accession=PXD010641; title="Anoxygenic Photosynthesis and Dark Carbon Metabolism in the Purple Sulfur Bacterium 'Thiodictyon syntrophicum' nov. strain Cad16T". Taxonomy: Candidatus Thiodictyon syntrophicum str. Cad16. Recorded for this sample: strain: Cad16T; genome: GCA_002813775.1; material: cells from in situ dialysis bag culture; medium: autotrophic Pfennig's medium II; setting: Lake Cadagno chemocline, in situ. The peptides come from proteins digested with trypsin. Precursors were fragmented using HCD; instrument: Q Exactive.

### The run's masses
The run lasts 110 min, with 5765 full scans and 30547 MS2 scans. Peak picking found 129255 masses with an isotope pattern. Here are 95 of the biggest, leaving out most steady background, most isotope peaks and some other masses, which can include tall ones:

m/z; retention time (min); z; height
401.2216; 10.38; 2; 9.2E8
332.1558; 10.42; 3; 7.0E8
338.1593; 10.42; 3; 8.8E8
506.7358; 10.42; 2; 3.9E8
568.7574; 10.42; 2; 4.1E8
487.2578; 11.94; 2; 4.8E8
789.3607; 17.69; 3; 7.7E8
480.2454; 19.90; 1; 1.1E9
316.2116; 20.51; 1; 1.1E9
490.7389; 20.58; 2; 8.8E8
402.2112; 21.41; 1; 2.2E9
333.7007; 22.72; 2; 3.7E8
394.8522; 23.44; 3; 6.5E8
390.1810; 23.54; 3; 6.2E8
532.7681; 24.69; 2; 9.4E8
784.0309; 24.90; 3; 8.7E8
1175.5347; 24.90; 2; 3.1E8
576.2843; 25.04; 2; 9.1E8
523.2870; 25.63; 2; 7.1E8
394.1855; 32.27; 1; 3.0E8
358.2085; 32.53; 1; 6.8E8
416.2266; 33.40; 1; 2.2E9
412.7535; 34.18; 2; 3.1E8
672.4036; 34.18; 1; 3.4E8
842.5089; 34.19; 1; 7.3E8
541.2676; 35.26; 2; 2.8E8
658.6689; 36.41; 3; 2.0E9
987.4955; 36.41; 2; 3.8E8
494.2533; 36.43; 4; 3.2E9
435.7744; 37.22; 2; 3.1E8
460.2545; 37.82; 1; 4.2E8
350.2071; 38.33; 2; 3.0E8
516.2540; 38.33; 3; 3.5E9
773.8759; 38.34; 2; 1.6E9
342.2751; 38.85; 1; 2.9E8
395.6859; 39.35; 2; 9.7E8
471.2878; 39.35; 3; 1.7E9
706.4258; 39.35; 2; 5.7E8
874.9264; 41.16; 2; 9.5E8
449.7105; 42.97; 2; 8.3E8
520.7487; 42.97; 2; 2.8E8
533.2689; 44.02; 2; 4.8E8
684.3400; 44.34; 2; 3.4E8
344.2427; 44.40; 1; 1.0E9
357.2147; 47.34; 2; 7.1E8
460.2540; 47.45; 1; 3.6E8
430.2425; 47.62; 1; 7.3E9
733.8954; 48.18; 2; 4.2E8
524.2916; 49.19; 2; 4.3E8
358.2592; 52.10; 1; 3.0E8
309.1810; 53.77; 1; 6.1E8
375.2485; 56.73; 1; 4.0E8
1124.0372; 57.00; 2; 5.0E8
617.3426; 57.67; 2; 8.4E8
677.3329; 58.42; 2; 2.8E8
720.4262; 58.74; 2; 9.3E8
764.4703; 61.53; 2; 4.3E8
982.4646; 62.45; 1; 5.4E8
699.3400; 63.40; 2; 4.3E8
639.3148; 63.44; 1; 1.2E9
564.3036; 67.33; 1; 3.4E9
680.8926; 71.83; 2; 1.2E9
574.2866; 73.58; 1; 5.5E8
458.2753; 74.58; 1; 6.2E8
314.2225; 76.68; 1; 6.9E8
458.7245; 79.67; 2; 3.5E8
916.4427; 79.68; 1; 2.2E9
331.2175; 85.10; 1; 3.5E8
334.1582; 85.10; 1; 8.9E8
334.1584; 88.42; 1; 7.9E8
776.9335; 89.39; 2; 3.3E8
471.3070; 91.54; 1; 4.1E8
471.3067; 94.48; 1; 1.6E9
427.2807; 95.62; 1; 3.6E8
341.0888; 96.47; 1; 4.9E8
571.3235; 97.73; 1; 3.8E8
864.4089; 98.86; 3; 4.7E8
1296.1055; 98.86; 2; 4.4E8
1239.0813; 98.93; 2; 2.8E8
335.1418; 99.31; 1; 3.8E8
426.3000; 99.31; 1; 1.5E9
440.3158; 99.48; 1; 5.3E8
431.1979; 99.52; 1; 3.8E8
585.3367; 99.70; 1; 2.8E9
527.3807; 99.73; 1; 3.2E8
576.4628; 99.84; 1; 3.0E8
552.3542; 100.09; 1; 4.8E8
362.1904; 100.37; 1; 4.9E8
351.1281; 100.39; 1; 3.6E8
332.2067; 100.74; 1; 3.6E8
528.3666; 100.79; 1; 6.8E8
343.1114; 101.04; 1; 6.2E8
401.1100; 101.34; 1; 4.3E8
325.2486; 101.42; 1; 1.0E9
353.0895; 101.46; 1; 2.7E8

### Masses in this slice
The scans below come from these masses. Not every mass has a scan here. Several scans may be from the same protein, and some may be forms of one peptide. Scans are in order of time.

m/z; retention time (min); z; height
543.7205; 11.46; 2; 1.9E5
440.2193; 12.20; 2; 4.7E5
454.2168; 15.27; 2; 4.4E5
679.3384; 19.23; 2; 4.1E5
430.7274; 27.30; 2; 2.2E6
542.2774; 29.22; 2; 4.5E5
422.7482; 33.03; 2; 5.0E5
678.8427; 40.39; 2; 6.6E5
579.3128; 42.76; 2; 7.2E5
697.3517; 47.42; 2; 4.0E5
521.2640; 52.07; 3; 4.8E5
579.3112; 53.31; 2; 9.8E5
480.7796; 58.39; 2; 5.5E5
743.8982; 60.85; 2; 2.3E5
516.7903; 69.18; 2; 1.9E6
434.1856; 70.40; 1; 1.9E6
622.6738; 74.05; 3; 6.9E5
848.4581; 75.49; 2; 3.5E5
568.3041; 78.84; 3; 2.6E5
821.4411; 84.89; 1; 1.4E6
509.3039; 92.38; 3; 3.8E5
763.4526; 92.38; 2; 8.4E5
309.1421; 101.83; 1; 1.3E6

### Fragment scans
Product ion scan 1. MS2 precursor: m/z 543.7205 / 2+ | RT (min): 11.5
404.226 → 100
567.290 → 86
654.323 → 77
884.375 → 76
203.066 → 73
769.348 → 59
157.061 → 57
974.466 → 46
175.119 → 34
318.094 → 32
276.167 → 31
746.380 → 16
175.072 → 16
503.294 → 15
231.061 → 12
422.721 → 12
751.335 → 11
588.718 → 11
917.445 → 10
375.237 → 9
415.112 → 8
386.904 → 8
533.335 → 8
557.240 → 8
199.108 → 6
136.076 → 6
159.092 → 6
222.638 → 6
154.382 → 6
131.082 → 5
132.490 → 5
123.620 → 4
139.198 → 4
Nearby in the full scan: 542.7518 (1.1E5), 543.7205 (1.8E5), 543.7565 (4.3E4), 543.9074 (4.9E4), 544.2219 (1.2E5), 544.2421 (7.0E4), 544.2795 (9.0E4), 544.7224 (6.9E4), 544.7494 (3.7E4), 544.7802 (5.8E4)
Fragment matches:
| m/z | ion |
|---|---|
| 175.119 | y1 |
| 404.226 | y4 |
| 567.290 | y5 |
| 654.323 | y6 |
| 769.348 | y7 |
| 884.375 | y8 |
| 203.066 | b2 |
| 318.094 | b3 |
| 751.335 | y7-H2O |
| 415.112 | b4-H2O |
| 175.072 | a2 |
| 231.061 | internal DD |
| 136.076 | Y immonium |
Sequences that fit:
1. SDDDSYGTAR	99%
Protein: Phosphate acetyltransferase (THSYN_29635, A0A2K8UHN8, Candidatus Thiodictyon)

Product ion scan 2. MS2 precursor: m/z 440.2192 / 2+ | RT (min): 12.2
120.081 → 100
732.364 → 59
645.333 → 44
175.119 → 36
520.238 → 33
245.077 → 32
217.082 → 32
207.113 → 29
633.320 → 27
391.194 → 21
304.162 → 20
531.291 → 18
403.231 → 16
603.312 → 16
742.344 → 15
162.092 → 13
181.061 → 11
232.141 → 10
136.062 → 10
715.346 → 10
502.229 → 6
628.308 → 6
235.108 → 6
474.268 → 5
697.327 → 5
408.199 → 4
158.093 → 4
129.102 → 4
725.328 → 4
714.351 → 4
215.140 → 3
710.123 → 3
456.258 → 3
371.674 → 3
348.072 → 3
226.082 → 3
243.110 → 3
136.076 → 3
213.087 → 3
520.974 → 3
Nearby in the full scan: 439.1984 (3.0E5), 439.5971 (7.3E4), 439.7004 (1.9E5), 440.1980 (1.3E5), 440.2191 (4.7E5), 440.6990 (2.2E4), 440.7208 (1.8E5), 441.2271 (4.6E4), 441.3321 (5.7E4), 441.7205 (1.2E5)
Fragment matches:
| m/z | ion |
|---|---|
| 175.119 | y1 |
| 304.162 | y2 |
| 403.231 | y3 |
| 531.291 | y4 |
| 645.333 | y5 |
| 732.364 | y6 |
| 235.108 | b2 |
| 158.093 | y1-NH3 |
| 628.308 | y5-NH3 |
| 714.351 | y6-H2O |
| 207.113 | a2 |
| 243.110 | internal NQ |
| 120.081 | F immonium |
Sequences that fit:
1. FSNQVER	99%
Protein: Tol-Pal system protein TolQ (tolQ, A0A2K8UBF0, Candidatus Thiodictyon)

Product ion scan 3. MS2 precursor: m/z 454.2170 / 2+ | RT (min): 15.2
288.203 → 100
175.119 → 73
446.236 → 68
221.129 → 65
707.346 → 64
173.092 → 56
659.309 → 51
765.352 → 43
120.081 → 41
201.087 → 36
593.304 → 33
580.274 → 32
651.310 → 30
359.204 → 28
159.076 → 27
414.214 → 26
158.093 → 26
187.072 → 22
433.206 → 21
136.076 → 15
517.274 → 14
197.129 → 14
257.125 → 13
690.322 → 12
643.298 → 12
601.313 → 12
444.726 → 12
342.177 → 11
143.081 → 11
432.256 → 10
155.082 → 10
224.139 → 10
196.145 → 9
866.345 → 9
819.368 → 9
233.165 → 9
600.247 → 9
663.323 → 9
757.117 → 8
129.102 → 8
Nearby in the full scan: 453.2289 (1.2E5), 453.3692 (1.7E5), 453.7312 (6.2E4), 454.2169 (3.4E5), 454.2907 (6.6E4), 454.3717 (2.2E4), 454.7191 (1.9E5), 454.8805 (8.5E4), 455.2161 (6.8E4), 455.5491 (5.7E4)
Fragment matches:
| m/z | ion |
|---|---|
| 175.119 | y1 |
| 433.206 | y3 |
| 580.274 | y4 |
| 651.310 | y5 |
| 765.352 | y6 |
| 143.081 | b2 |
| 257.125 | b3 |
| 158.093 | y1-NH3 |
| 819.368 | y7-NH3 |
| 120.081 | F immonium |
Sequences that fit:
1. AANAFEER	99%
Protein: Tol-Pal system protein TolQ (tolQ, A0A2K8UBF0, Candidatus Thiodictyon)

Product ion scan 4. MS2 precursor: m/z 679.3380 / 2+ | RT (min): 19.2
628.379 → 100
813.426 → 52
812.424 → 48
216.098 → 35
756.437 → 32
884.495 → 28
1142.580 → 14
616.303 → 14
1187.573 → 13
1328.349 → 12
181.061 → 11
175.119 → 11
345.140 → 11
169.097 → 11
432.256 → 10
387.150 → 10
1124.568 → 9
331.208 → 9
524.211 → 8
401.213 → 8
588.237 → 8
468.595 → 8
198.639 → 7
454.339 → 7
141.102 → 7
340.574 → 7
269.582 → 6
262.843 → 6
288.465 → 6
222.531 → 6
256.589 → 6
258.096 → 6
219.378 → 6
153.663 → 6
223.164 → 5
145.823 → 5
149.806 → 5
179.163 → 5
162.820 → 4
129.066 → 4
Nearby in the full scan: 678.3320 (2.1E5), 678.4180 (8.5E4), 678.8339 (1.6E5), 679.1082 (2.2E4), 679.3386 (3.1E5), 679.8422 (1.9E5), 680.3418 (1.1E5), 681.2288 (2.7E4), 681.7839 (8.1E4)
Fragment matches:
| m/z | ion |
|---|---|
| 175.119 | y1 |
| 331.208 | y3 |
| 432.256 | y4 |
| 628.379 | y6 |
| 756.437 | y7 |
| 884.495 | y8 |
| 1142.580 | y10 |
| 216.098 | b2 |
| 345.140 | b3 |
| 1124.568 | y10-H2O |
| 387.150 | internal QEE |
Sequences that fit:
1. SQEEQQPVTGVR	99%
Protein: Tyr recombinase domain-containing protein (THSYN_12765, A0A2K8U840, Candidatus Thiodictyon)

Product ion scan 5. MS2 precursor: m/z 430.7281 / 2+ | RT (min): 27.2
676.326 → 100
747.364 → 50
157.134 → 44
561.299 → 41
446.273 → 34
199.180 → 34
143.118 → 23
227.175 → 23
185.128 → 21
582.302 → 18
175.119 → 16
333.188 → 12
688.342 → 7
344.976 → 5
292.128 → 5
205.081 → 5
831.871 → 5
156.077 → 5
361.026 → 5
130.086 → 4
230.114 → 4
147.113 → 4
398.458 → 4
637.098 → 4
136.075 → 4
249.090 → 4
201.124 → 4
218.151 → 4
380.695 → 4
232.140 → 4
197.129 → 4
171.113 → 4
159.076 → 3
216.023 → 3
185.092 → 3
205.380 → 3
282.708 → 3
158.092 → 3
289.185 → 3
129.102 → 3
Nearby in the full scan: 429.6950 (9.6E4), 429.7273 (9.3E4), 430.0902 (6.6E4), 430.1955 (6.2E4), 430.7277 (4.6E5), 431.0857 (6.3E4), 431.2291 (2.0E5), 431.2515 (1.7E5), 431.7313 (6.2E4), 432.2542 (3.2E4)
Fragment matches:
| m/z | ion |
|---|---|
| 175.119 | y1 |
| 232.140 | y2 |
| 333.188 | y3 |
| 446.273 | y4 |
| 561.299 | y5 |
| 676.326 | y6 |
| 747.364 | y7 |
| 185.128 | b2 |
| 158.092 | y1-NH3 |
| 157.134 | a2 |
| 159.076 | internal TG |
Sequences that fit:
1. LADDLTGR	99%
Protein: 4Fe-4S ferredoxin (THSYN_22495, A0A2K8UCY8, Candidatus Thiodictyon)

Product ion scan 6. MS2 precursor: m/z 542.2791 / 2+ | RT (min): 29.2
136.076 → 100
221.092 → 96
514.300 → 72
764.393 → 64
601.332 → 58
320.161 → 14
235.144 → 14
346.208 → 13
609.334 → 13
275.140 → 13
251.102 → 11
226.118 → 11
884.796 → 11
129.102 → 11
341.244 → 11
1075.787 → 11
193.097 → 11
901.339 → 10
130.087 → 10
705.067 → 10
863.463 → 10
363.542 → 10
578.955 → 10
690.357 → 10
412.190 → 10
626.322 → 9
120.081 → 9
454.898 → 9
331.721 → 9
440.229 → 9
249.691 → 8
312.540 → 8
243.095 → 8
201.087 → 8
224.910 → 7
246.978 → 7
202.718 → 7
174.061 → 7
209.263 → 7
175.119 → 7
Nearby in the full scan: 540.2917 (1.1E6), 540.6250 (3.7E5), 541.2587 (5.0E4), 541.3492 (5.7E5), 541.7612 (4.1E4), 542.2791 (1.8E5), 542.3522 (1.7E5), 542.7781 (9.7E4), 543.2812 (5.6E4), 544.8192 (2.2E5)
Fragment matches:
| m/z | ion |
|---|---|
| 346.208 | y4 |
| 514.300 | y6 |
| 601.332 | y7 |
| 764.393 | y8 |
| 863.463 | y9 |
| 221.092 | b2 |
| 320.161 | b3 |
| 129.102 | y1-H2O |
| 130.087 | y1-NH3 |
| 193.097 | a2 |
| 226.118 | internal PAG |
| 251.102 | internal YS |
| 136.076 | Y immonium |
Sequences that fit:
1. YGVYSPAGAAK	99%
Protein: Tyr recombinase domain-containing protein (THSYN_12765, A0A2K8U840, Candidatus Thiodictyon)

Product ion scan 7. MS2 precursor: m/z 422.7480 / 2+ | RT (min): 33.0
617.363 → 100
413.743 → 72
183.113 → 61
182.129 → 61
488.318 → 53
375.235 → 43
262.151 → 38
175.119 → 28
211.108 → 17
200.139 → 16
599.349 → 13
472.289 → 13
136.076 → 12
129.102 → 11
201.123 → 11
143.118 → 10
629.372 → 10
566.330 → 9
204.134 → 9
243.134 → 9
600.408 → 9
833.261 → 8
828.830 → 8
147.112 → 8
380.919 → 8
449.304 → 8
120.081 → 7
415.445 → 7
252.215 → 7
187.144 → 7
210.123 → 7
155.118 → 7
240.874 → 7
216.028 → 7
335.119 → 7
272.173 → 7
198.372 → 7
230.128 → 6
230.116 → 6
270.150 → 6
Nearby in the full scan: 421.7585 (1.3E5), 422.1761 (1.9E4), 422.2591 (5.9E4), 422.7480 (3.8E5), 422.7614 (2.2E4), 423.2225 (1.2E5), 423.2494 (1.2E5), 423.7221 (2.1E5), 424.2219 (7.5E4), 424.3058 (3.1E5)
Fragment matches:
| m/z | ion |
|---|---|
| 175.119 | y1 |
| 262.151 | y2 |
| 375.235 | y3 |
| 488.318 | y4 |
| 617.363 | y5 |
| 599.349 | y5-H2O |
| 210.123 | b2-H2O |
| 211.108 | b2-NH3 |
| 200.139 | a2 |
| 413.743 | precursor-H2O 2+ |
| 183.113 | internal LS-H2O |
| 201.123 | internal LS |
| 243.134 | internal EL |
Sequences that fit:
1. QVELLSR	99%
Protein: Tyr recombinase domain-containing protein (THSYN_12765, A0A2K8U840, Candidatus Thiodictyon)

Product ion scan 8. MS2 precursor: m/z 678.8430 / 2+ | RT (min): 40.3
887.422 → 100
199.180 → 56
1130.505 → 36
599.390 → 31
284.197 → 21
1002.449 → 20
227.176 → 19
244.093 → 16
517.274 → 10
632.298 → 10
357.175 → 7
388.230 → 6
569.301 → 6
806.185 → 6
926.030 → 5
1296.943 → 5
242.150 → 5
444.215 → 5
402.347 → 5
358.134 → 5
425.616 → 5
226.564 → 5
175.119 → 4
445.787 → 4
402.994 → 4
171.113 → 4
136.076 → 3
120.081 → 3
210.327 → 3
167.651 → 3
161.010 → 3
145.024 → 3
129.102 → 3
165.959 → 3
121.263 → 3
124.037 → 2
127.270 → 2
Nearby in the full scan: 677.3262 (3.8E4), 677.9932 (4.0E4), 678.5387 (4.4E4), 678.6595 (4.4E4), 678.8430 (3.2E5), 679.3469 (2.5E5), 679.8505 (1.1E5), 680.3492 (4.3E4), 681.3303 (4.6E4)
Fragment matches:
| m/z | ion |
|---|---|
| 175.119 | y1 |
| 388.230 | y4 |
| 517.274 | y5 |
| 632.298 | y6 |
| 887.422 | y9 |
| 444.215 | y9 2+ |
| 1002.449 | y10 |
| 1130.505 | y12 |
| 227.176 | b2 |
| 284.197 | b3 |
| 199.180 | a2 |
| 171.113 | internal LG |
| 242.150 | internal LGA |
| 244.093 | internal GAD |
| 357.175 | internal LGAD |
Sequences that fit:
1. LLGADPSADEAAAR	99%
Protein: Alcohol dehydrogenase (THSYN_23120, A0A2K8UD81, Candidatus Thiodictyon)

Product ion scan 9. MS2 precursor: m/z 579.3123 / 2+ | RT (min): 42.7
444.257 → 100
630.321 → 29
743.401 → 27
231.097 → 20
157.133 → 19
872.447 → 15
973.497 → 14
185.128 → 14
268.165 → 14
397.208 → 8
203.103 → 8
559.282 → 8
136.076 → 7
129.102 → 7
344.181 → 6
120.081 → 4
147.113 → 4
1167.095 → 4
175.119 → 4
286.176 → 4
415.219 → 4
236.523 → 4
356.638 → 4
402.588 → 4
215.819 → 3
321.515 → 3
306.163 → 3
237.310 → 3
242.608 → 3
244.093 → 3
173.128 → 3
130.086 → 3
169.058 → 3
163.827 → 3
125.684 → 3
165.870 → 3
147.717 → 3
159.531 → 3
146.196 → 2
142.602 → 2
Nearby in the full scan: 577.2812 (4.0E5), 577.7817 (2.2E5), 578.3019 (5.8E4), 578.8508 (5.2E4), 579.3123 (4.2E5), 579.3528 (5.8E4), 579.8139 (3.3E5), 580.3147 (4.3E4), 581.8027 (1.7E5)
Fragment matches:
| m/z | ion |
|---|---|
| 175.119 | y1 |
| 444.257 | y4 |
| 559.282 | y5 |
| 630.321 | y6 |
| 743.401 | y7 |
| 872.447 | y8 |
| 973.497 | y9 |
| 185.128 | b2 |
| 286.176 | b3 |
| 415.219 | b4 |
| 268.165 | b3-H2O |
| 397.208 | b4-H2O |
| 157.133 | a2 |
| 203.103 | internal TE-CO |
| 231.097 | internal TE |
| 344.181 | internal LTE |
Sequences that fit:
1. ALTELADPATR	99%
Protein: Tyr recombinase domain-containing protein (THSYN_12765, A0A2K8U840, Candidatus Thiodictyon)

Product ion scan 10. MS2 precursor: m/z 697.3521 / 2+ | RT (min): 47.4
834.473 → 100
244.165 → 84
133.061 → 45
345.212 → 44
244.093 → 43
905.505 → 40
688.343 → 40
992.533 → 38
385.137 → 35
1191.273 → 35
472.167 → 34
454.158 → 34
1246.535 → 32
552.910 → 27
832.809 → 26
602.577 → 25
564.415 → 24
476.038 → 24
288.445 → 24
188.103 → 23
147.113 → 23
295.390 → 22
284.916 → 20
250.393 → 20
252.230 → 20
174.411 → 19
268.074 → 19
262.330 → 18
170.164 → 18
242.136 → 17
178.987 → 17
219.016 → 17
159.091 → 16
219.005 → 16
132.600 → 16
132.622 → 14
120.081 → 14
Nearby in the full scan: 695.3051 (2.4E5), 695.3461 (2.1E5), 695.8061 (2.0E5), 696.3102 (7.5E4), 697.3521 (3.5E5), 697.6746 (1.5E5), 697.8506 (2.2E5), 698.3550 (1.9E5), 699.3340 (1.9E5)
Fragment matches:
| m/z | ion |
|---|---|
| 147.113 | y1 |
| 244.165 | y2 |
| 345.212 | y3 |
| 834.473 | y8 |
| 905.505 | y9 |
| 992.533 | y10 |
| 385.137 | b4-NH3 |
| 472.167 | b5-NH3 |
| 188.103 | a2 |
| 688.343 | precursor-H2O 2+ |
| 120.081 | F immonium |
Sequences that fit:
1. QSADSAAAFSITPK	90%
Protein: Phosphate acetyltransferase (THSYN_29635, A0A2K8UHN8, Candidatus Thiodictyon)

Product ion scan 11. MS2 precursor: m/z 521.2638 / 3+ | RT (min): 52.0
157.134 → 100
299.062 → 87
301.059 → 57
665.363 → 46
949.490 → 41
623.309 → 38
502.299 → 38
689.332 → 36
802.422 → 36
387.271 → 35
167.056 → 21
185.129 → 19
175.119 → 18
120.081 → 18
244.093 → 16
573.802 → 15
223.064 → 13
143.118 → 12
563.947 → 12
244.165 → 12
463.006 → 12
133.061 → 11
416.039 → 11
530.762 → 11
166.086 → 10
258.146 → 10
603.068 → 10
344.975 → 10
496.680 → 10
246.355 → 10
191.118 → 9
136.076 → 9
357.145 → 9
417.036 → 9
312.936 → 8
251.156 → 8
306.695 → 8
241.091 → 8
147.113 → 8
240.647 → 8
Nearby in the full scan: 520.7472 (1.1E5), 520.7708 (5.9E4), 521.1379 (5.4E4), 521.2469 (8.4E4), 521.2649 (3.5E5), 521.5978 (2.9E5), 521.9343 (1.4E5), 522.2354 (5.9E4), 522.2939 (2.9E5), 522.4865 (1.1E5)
Fragment matches:
| m/z | ion |
|---|---|
| 175.119 | y1 |
| 387.271 | y3 |
| 502.299 | y4 |
| 665.363 | y5 |
| 802.422 | y6 |
| 949.490 | y7 |
| 689.332 | y11 2+ |
| 185.129 | b2 |
| 530.762 | y8-NH3 2+ |
| 623.309 | y10-NH3 2+ |
| 157.134 | a2 |
| 244.093 | internal DQ |
| 120.081 | F immonium |
| 136.076 | Y immonium |
Sequences that fit:
1. ALDQGQFHYDLVR	99%
Protein: Alcohol dehydrogenase (THSYN_23120, A0A2K8UD81, Candidatus Thiodictyon)

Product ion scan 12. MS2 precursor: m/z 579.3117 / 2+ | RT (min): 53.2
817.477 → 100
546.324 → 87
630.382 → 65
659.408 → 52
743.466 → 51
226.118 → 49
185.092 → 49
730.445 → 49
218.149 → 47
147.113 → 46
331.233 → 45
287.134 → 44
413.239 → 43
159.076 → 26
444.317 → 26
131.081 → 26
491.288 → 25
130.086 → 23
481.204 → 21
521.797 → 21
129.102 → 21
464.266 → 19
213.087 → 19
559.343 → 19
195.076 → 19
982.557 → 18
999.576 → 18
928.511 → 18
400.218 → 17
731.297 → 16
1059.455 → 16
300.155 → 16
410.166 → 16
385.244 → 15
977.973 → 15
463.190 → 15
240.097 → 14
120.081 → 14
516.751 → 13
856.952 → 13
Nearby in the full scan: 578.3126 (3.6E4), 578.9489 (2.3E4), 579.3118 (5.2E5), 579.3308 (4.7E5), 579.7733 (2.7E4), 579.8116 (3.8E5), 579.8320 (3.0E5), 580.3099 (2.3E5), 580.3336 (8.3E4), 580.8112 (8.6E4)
Fragment matches:
| m/z | ion |
|---|---|
| 147.113 | y1 |
| 331.233 | y3 |
| 546.324 | y5 |
| 659.408 | y6 |
| 730.445 | y7 |
| 817.477 | y8 |
| 521.797 | y10 2+ |
| 213.087 | b2 |
| 129.102 | y1-H2O |
| 130.086 | y1-NH3 |
| 928.511 | y9-NH3 |
| 464.266 | y9-H2O 2+ |
| 195.076 | b2-H2O |
| 410.166 | b4-H2O |
| 481.204 | b5-H2O |
| 185.092 | a2 |
| 226.118 | internal PQ |
| 400.218 | internal QSAI |
Sequences that fit:
1. DPQSAISQALK	99%
Protein: 4Fe-4S ferredoxin (THSYN_22495, A0A2K8UCY8, Candidatus Thiodictyon)
Probably mixed in: SAQQLADIIAK (2+), giving b2 159.076, y2 218.149, b3 287.134, y4 444.317, y5 559.343, y6 630.382, y7 743.466, y9 999.576

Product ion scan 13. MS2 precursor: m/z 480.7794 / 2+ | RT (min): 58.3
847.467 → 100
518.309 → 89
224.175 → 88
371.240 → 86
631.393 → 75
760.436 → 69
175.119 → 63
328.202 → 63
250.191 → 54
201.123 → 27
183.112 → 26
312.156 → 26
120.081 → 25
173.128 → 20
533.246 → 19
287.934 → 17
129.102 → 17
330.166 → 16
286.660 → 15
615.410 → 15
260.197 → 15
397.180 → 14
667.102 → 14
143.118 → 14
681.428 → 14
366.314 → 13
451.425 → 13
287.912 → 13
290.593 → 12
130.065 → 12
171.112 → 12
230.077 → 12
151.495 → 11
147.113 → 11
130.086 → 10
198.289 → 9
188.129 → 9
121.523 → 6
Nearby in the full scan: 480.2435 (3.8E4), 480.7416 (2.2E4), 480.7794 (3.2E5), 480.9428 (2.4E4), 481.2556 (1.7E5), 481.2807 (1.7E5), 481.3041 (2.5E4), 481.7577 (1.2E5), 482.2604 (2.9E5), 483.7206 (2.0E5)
Fragment matches:
| m/z | ion |
|---|---|
| 175.119 | y1 |
| 371.240 | y3 |
| 518.309 | y4 |
| 631.393 | y5 |
| 760.436 | y6 |
| 847.467 | y7 |
| 201.123 | b2 |
| 330.166 | b3 |
| 183.112 | b2-H2O |
| 312.156 | b3-H2O |
| 173.128 | a2 |
| 120.081 | F immonium |
Sequences that fit:
1. LSELFPVR	99%
Protein: Aldehyde dehydrogenase (THSYN_18120, A0A2K8UAR1, Candidatus Thiodictyon)

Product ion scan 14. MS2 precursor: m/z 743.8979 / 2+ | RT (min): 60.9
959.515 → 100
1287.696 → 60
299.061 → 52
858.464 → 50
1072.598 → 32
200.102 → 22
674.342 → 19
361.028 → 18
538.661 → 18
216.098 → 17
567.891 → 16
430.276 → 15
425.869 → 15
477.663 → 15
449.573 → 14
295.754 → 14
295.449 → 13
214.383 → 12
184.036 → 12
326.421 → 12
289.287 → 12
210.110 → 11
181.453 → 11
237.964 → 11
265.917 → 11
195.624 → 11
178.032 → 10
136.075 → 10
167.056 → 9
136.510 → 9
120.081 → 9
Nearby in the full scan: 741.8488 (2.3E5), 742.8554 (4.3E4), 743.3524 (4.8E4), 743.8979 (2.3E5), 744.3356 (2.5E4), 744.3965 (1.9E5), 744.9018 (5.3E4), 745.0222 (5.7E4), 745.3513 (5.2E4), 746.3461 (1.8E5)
Fragment matches:
| m/z | ion |
|---|---|
| 430.276 | y4 |
| 674.342 | y6 |
| 858.464 | y8 |
| 959.515 | y9 |
| 1072.598 | y10 |
| 1287.696 | y12 |
| 200.102 | b2 |
| 216.098 | internal QS |
Sequences that fit:
1. AQSQLTALDEAIAR	90%
Protein: Tyr recombinase domain-containing protein (THSYN_12765, A0A2K8U840, Candidatus Thiodictyon)

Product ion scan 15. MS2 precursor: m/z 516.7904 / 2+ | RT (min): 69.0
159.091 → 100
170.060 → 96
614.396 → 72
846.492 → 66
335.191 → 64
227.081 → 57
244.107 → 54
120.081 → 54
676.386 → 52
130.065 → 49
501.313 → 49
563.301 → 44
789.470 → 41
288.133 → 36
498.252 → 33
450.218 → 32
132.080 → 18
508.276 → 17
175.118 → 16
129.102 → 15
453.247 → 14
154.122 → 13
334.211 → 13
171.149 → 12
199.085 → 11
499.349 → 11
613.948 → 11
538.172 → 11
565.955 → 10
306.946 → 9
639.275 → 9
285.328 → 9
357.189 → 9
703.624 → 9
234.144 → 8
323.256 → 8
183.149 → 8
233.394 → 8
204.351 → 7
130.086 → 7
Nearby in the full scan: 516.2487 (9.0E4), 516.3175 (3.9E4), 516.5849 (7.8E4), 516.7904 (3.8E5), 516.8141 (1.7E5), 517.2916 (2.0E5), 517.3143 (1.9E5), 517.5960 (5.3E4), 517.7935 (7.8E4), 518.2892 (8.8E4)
Fragment matches:
| m/z | ion |
|---|---|
| 234.144 | y2 |
| 335.191 | y3 |
| 450.218 | y4 |
| 563.301 | y5 |
| 676.386 | y6 |
| 789.470 | y7 |
| 846.492 | y8 |
| 244.107 | b2 |
| 357.189 | b3 |
| 129.102 | y1-H2O |
| 130.086 | y1-NH3 |
| 508.276 | precursor-NH3 2+ |
| 159.091 | W immonium |
Sequences that fit:
1. WGLLIDTSK	99%
Protein: 4Fe-4S ferredoxin (THSYN_22495, A0A2K8UCY8, Candidatus Thiodictyon)

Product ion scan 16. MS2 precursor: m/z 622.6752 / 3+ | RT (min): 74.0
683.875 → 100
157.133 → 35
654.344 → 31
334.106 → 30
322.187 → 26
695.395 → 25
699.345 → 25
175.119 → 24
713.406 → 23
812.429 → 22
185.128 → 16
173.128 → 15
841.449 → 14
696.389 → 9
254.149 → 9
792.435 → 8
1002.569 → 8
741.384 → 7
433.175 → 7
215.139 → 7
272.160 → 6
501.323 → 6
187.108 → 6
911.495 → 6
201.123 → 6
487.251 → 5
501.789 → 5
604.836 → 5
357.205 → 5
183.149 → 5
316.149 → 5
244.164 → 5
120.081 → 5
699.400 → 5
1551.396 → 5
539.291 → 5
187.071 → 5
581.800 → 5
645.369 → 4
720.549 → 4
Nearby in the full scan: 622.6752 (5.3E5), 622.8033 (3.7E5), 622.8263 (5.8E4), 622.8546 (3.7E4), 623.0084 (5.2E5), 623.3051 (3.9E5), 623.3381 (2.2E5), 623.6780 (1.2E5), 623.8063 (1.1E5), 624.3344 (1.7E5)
Fragment matches:
| m/z | ion |
|---|---|
| 175.119 | y1 |
| 501.323 | y4 |
| 713.406 | y6 |
| 357.205 | y6 2+ |
| 683.875 | y13 2+ |
| 741.384 | y14 2+ |
| 841.449 | y16 2+ |
| 185.128 | b2 |
| 272.160 | b3 |
| 654.344 | b7 |
| 695.395 | y6-H2O |
| 254.149 | b3-H2O |
| 157.133 | a2 |
| 244.164 | a3 |
| 173.128 | internal LS-CO |
| 201.123 | internal LS |
| 316.149 | internal SID |
| 539.291 | internal PDGLR |
Sequences that fit:
1. ALSIDPGLSALDPDGLRR	90%
Protein: Tyr recombinase domain-containing protein (THSYN_12765, A0A2K8U840, Candidatus Thiodictyon)

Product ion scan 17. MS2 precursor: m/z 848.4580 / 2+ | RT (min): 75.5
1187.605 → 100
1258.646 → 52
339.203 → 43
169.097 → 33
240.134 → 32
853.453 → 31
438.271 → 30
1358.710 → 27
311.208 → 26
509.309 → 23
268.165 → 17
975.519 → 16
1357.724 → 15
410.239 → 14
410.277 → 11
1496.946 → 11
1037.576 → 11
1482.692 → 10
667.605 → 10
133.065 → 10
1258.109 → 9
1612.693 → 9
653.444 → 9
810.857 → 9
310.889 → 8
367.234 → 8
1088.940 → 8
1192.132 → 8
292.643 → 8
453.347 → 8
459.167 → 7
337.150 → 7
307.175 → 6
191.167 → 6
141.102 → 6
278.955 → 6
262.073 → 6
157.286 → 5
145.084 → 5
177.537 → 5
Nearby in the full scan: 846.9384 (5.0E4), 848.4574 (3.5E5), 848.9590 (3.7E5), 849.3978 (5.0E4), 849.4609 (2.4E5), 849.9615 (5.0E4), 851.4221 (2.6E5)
Fragment matches:
| m/z | ion |
|---|---|
| 975.519 | y9 |
| 1187.605 | y11 |
| 1258.646 | y12 |
| 169.097 | b2 |
| 240.134 | b3 |
| 339.203 | b4 |
| 438.271 | b5 |
| 509.309 | b6 |
| 141.102 | a2 |
| 311.208 | a4 |
| 410.277 | a5 |
| 268.165 | internal PAV |
| 367.234 | internal PAVV |
Sequences that fit:
1. APAVVAPDFPLATAAER	90%
Protein: Aldehyde dehydrogenase (THSYN_18120, A0A2K8UAR1, Candidatus Thiodictyon)

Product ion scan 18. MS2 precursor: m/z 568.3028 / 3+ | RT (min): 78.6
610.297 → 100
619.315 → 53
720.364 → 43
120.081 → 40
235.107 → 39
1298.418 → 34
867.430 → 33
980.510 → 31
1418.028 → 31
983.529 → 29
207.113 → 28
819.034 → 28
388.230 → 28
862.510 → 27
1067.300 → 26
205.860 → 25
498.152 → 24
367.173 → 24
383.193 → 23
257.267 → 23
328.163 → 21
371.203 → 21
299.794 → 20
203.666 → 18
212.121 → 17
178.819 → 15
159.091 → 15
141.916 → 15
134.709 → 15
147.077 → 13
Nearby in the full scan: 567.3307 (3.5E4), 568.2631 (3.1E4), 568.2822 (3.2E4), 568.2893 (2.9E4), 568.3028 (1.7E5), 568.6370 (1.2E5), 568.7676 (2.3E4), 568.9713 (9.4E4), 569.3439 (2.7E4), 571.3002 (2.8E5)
Fragment matches:
| m/z | ion |
|---|---|
| 388.230 | y4 |
| 619.315 | y7 |
| 720.364 | y8 |
| 867.430 | y9 |
| 980.510 | y10 |
| 610.297 | b5 |
| 983.529 | b8 |
| 371.203 | y4-NH3 |
| 120.081 | F immonium |
Sequences that fit:
1. LPFDHLLFTGSSGVGR	90%
Protein: Aldehyde dehydrogenase (THSYN_18120, A0A2K8UAR1, Candidatus Thiodictyon)

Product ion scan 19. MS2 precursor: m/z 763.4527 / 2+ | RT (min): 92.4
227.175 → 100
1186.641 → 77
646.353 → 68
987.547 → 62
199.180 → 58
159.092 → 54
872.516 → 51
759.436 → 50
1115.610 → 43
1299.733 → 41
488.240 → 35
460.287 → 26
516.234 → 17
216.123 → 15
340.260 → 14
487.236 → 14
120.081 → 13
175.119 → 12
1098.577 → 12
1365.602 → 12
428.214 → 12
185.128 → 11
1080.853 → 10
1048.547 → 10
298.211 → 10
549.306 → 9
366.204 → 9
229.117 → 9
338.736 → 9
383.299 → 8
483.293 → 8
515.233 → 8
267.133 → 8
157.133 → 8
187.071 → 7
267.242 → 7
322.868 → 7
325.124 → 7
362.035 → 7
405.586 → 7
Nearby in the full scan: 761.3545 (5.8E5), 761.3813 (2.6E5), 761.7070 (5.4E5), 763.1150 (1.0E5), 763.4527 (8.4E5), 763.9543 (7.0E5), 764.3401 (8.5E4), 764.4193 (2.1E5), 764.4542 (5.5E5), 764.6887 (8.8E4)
Fragment matches:
| m/z | ion |
|---|---|
| 175.119 | y1 |
| 460.287 | y4 |
| 646.353 | y6 |
| 759.436 | y7 |
| 872.516 | y8 |
| 987.547 | y9 |
| 1115.610 | y10 |
| 1186.641 | y11 |
| 1299.733 | y12 |
| 227.175 | b2 |
| 340.260 | b3 |
| 1098.577 | y10-NH3 |
| 549.306 | y10-H2O 2+ |
| 199.180 | a2 |
| 157.133 | internal LA-CO |
| 185.128 | internal LA |
| 187.071 | internal AD |
| 229.117 | internal DL |
| 298.211 | internal LLA |
| 428.214 | internal LAQD |
Sequences that fit:
1. ILLAQDLLADTLAR	99%
Protein: Tyr recombinase domain-containing protein (THSYN_12765, A0A2K8U840, Candidatus Thiodictyon)

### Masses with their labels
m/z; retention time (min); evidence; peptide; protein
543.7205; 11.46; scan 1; SDDDSYGTAR; Phosphate acetyltransferase (A0A2K8UHN8)
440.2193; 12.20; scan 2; FSNQVER; tolQ
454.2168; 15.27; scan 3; AANAFEER; tolQ
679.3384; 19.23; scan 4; SQEEQQPVTGVR; Tyr recombinase domain-containing protein (A0A2K8U840)
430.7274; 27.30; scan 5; LADDLTGR; 4Fe-4S ferredoxin (A0A2K8UCY8)
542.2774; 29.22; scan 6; YGVYSPAGAAK; Tyr recombinase domain-containing protein (A0A2K8U840)
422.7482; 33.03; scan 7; QVELLSR; Tyr recombinase domain-containing protein (A0A2K8U840)
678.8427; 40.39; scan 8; LLGADPSADEAAAR; Alcohol dehydrogenase (A0A2K8UD81)
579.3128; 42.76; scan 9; ALTELADPATR; Tyr recombinase domain-containing protein (A0A2K8U840)
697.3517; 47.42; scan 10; QSADSAAAFSITPK; Phosphate acetyltransferase (A0A2K8UHN8)
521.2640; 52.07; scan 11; ALDQGQFHYDLVR; Alcohol dehydrogenase (A0A2K8UD81)
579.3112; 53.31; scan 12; DPQSAISQALK; 4Fe-4S ferredoxin (A0A2K8UCY8)
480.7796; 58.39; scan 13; LSELFPVR; Aldehyde dehydrogenase (A0A2K8UAR1)
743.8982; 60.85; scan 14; AQSQLTALDEAIAR; Tyr recombinase domain-containing protein (A0A2K8U840)
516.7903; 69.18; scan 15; WGLLIDTSK; 4Fe-4S ferredoxin (A0A2K8UCY8)
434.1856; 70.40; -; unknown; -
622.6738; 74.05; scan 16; ALSIDPGLSALDPDGLRR; Tyr recombinase domain-containing protein (A0A2K8U840)
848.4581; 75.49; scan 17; APAVVAPDFPLATAAER; Aldehyde dehydrogenase (A0A2K8UAR1)
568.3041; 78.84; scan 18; LPFDHLLFTGSSGVGR; Aldehyde dehydrogenase (A0A2K8UAR1)
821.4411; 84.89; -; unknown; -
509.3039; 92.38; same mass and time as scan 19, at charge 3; ILLAQDLLADTLAR; Tyr recombinase domain-containing protein (A0A2K8U840)
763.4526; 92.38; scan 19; ILLAQDLLADTLAR; Tyr recombinase domain-containing protein (A0A2K8U840)
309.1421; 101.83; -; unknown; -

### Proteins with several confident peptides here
- Scans 1 and 10: 2 peptides of Phosphate acetyltransferase (THSYN_29635, A0A2K8UHN8, Candidatus Thiodictyon). These scans cover residues 302-311 and 541-554 of its 693 residues.
- Scans 2 and 3: 2 peptides of Tol-Pal system protein TolQ (tolQ, A0A2K8UBF0, Candidatus Thiodictyon). These scans cover residues 49-56 and 196-202 of its 224 residues.
- Scans 4, 6, 7, 9, 14, 16 and 19: 7 peptides of Tyr recombinase domain-containing protein (THSYN_12765, A0A2K8U840, Candidatus Thiodictyon). These scans cover residues 22-28, 104-135, 248-261, 453-464, 516-526 and 653-663 of its 679 residues.
- Scans 5, 12 and 15: 3 peptides of 4Fe-4S ferredoxin (THSYN_22495, A0A2K8UCY8, Candidatus Thiodictyon). These scans cover residues 58-66, 111-118 and 232-242 of its 264 residues.
- Scans 8 and 11: 2 peptides of Alcohol dehydrogenase (THSYN_23120, A0A2K8UD81, Candidatus Thiodictyon). These scans cover residues 55-67 and 321-334 of its 395 residues.
- Scans 13, 17 and 18: 3 peptides of Aldehyde dehydrogenase (THSYN_18120, A0A2K8UAR1, Candidatus Thiodictyon). These scans cover residues 66-73, 184-199 and 220-236 of its 472 residues.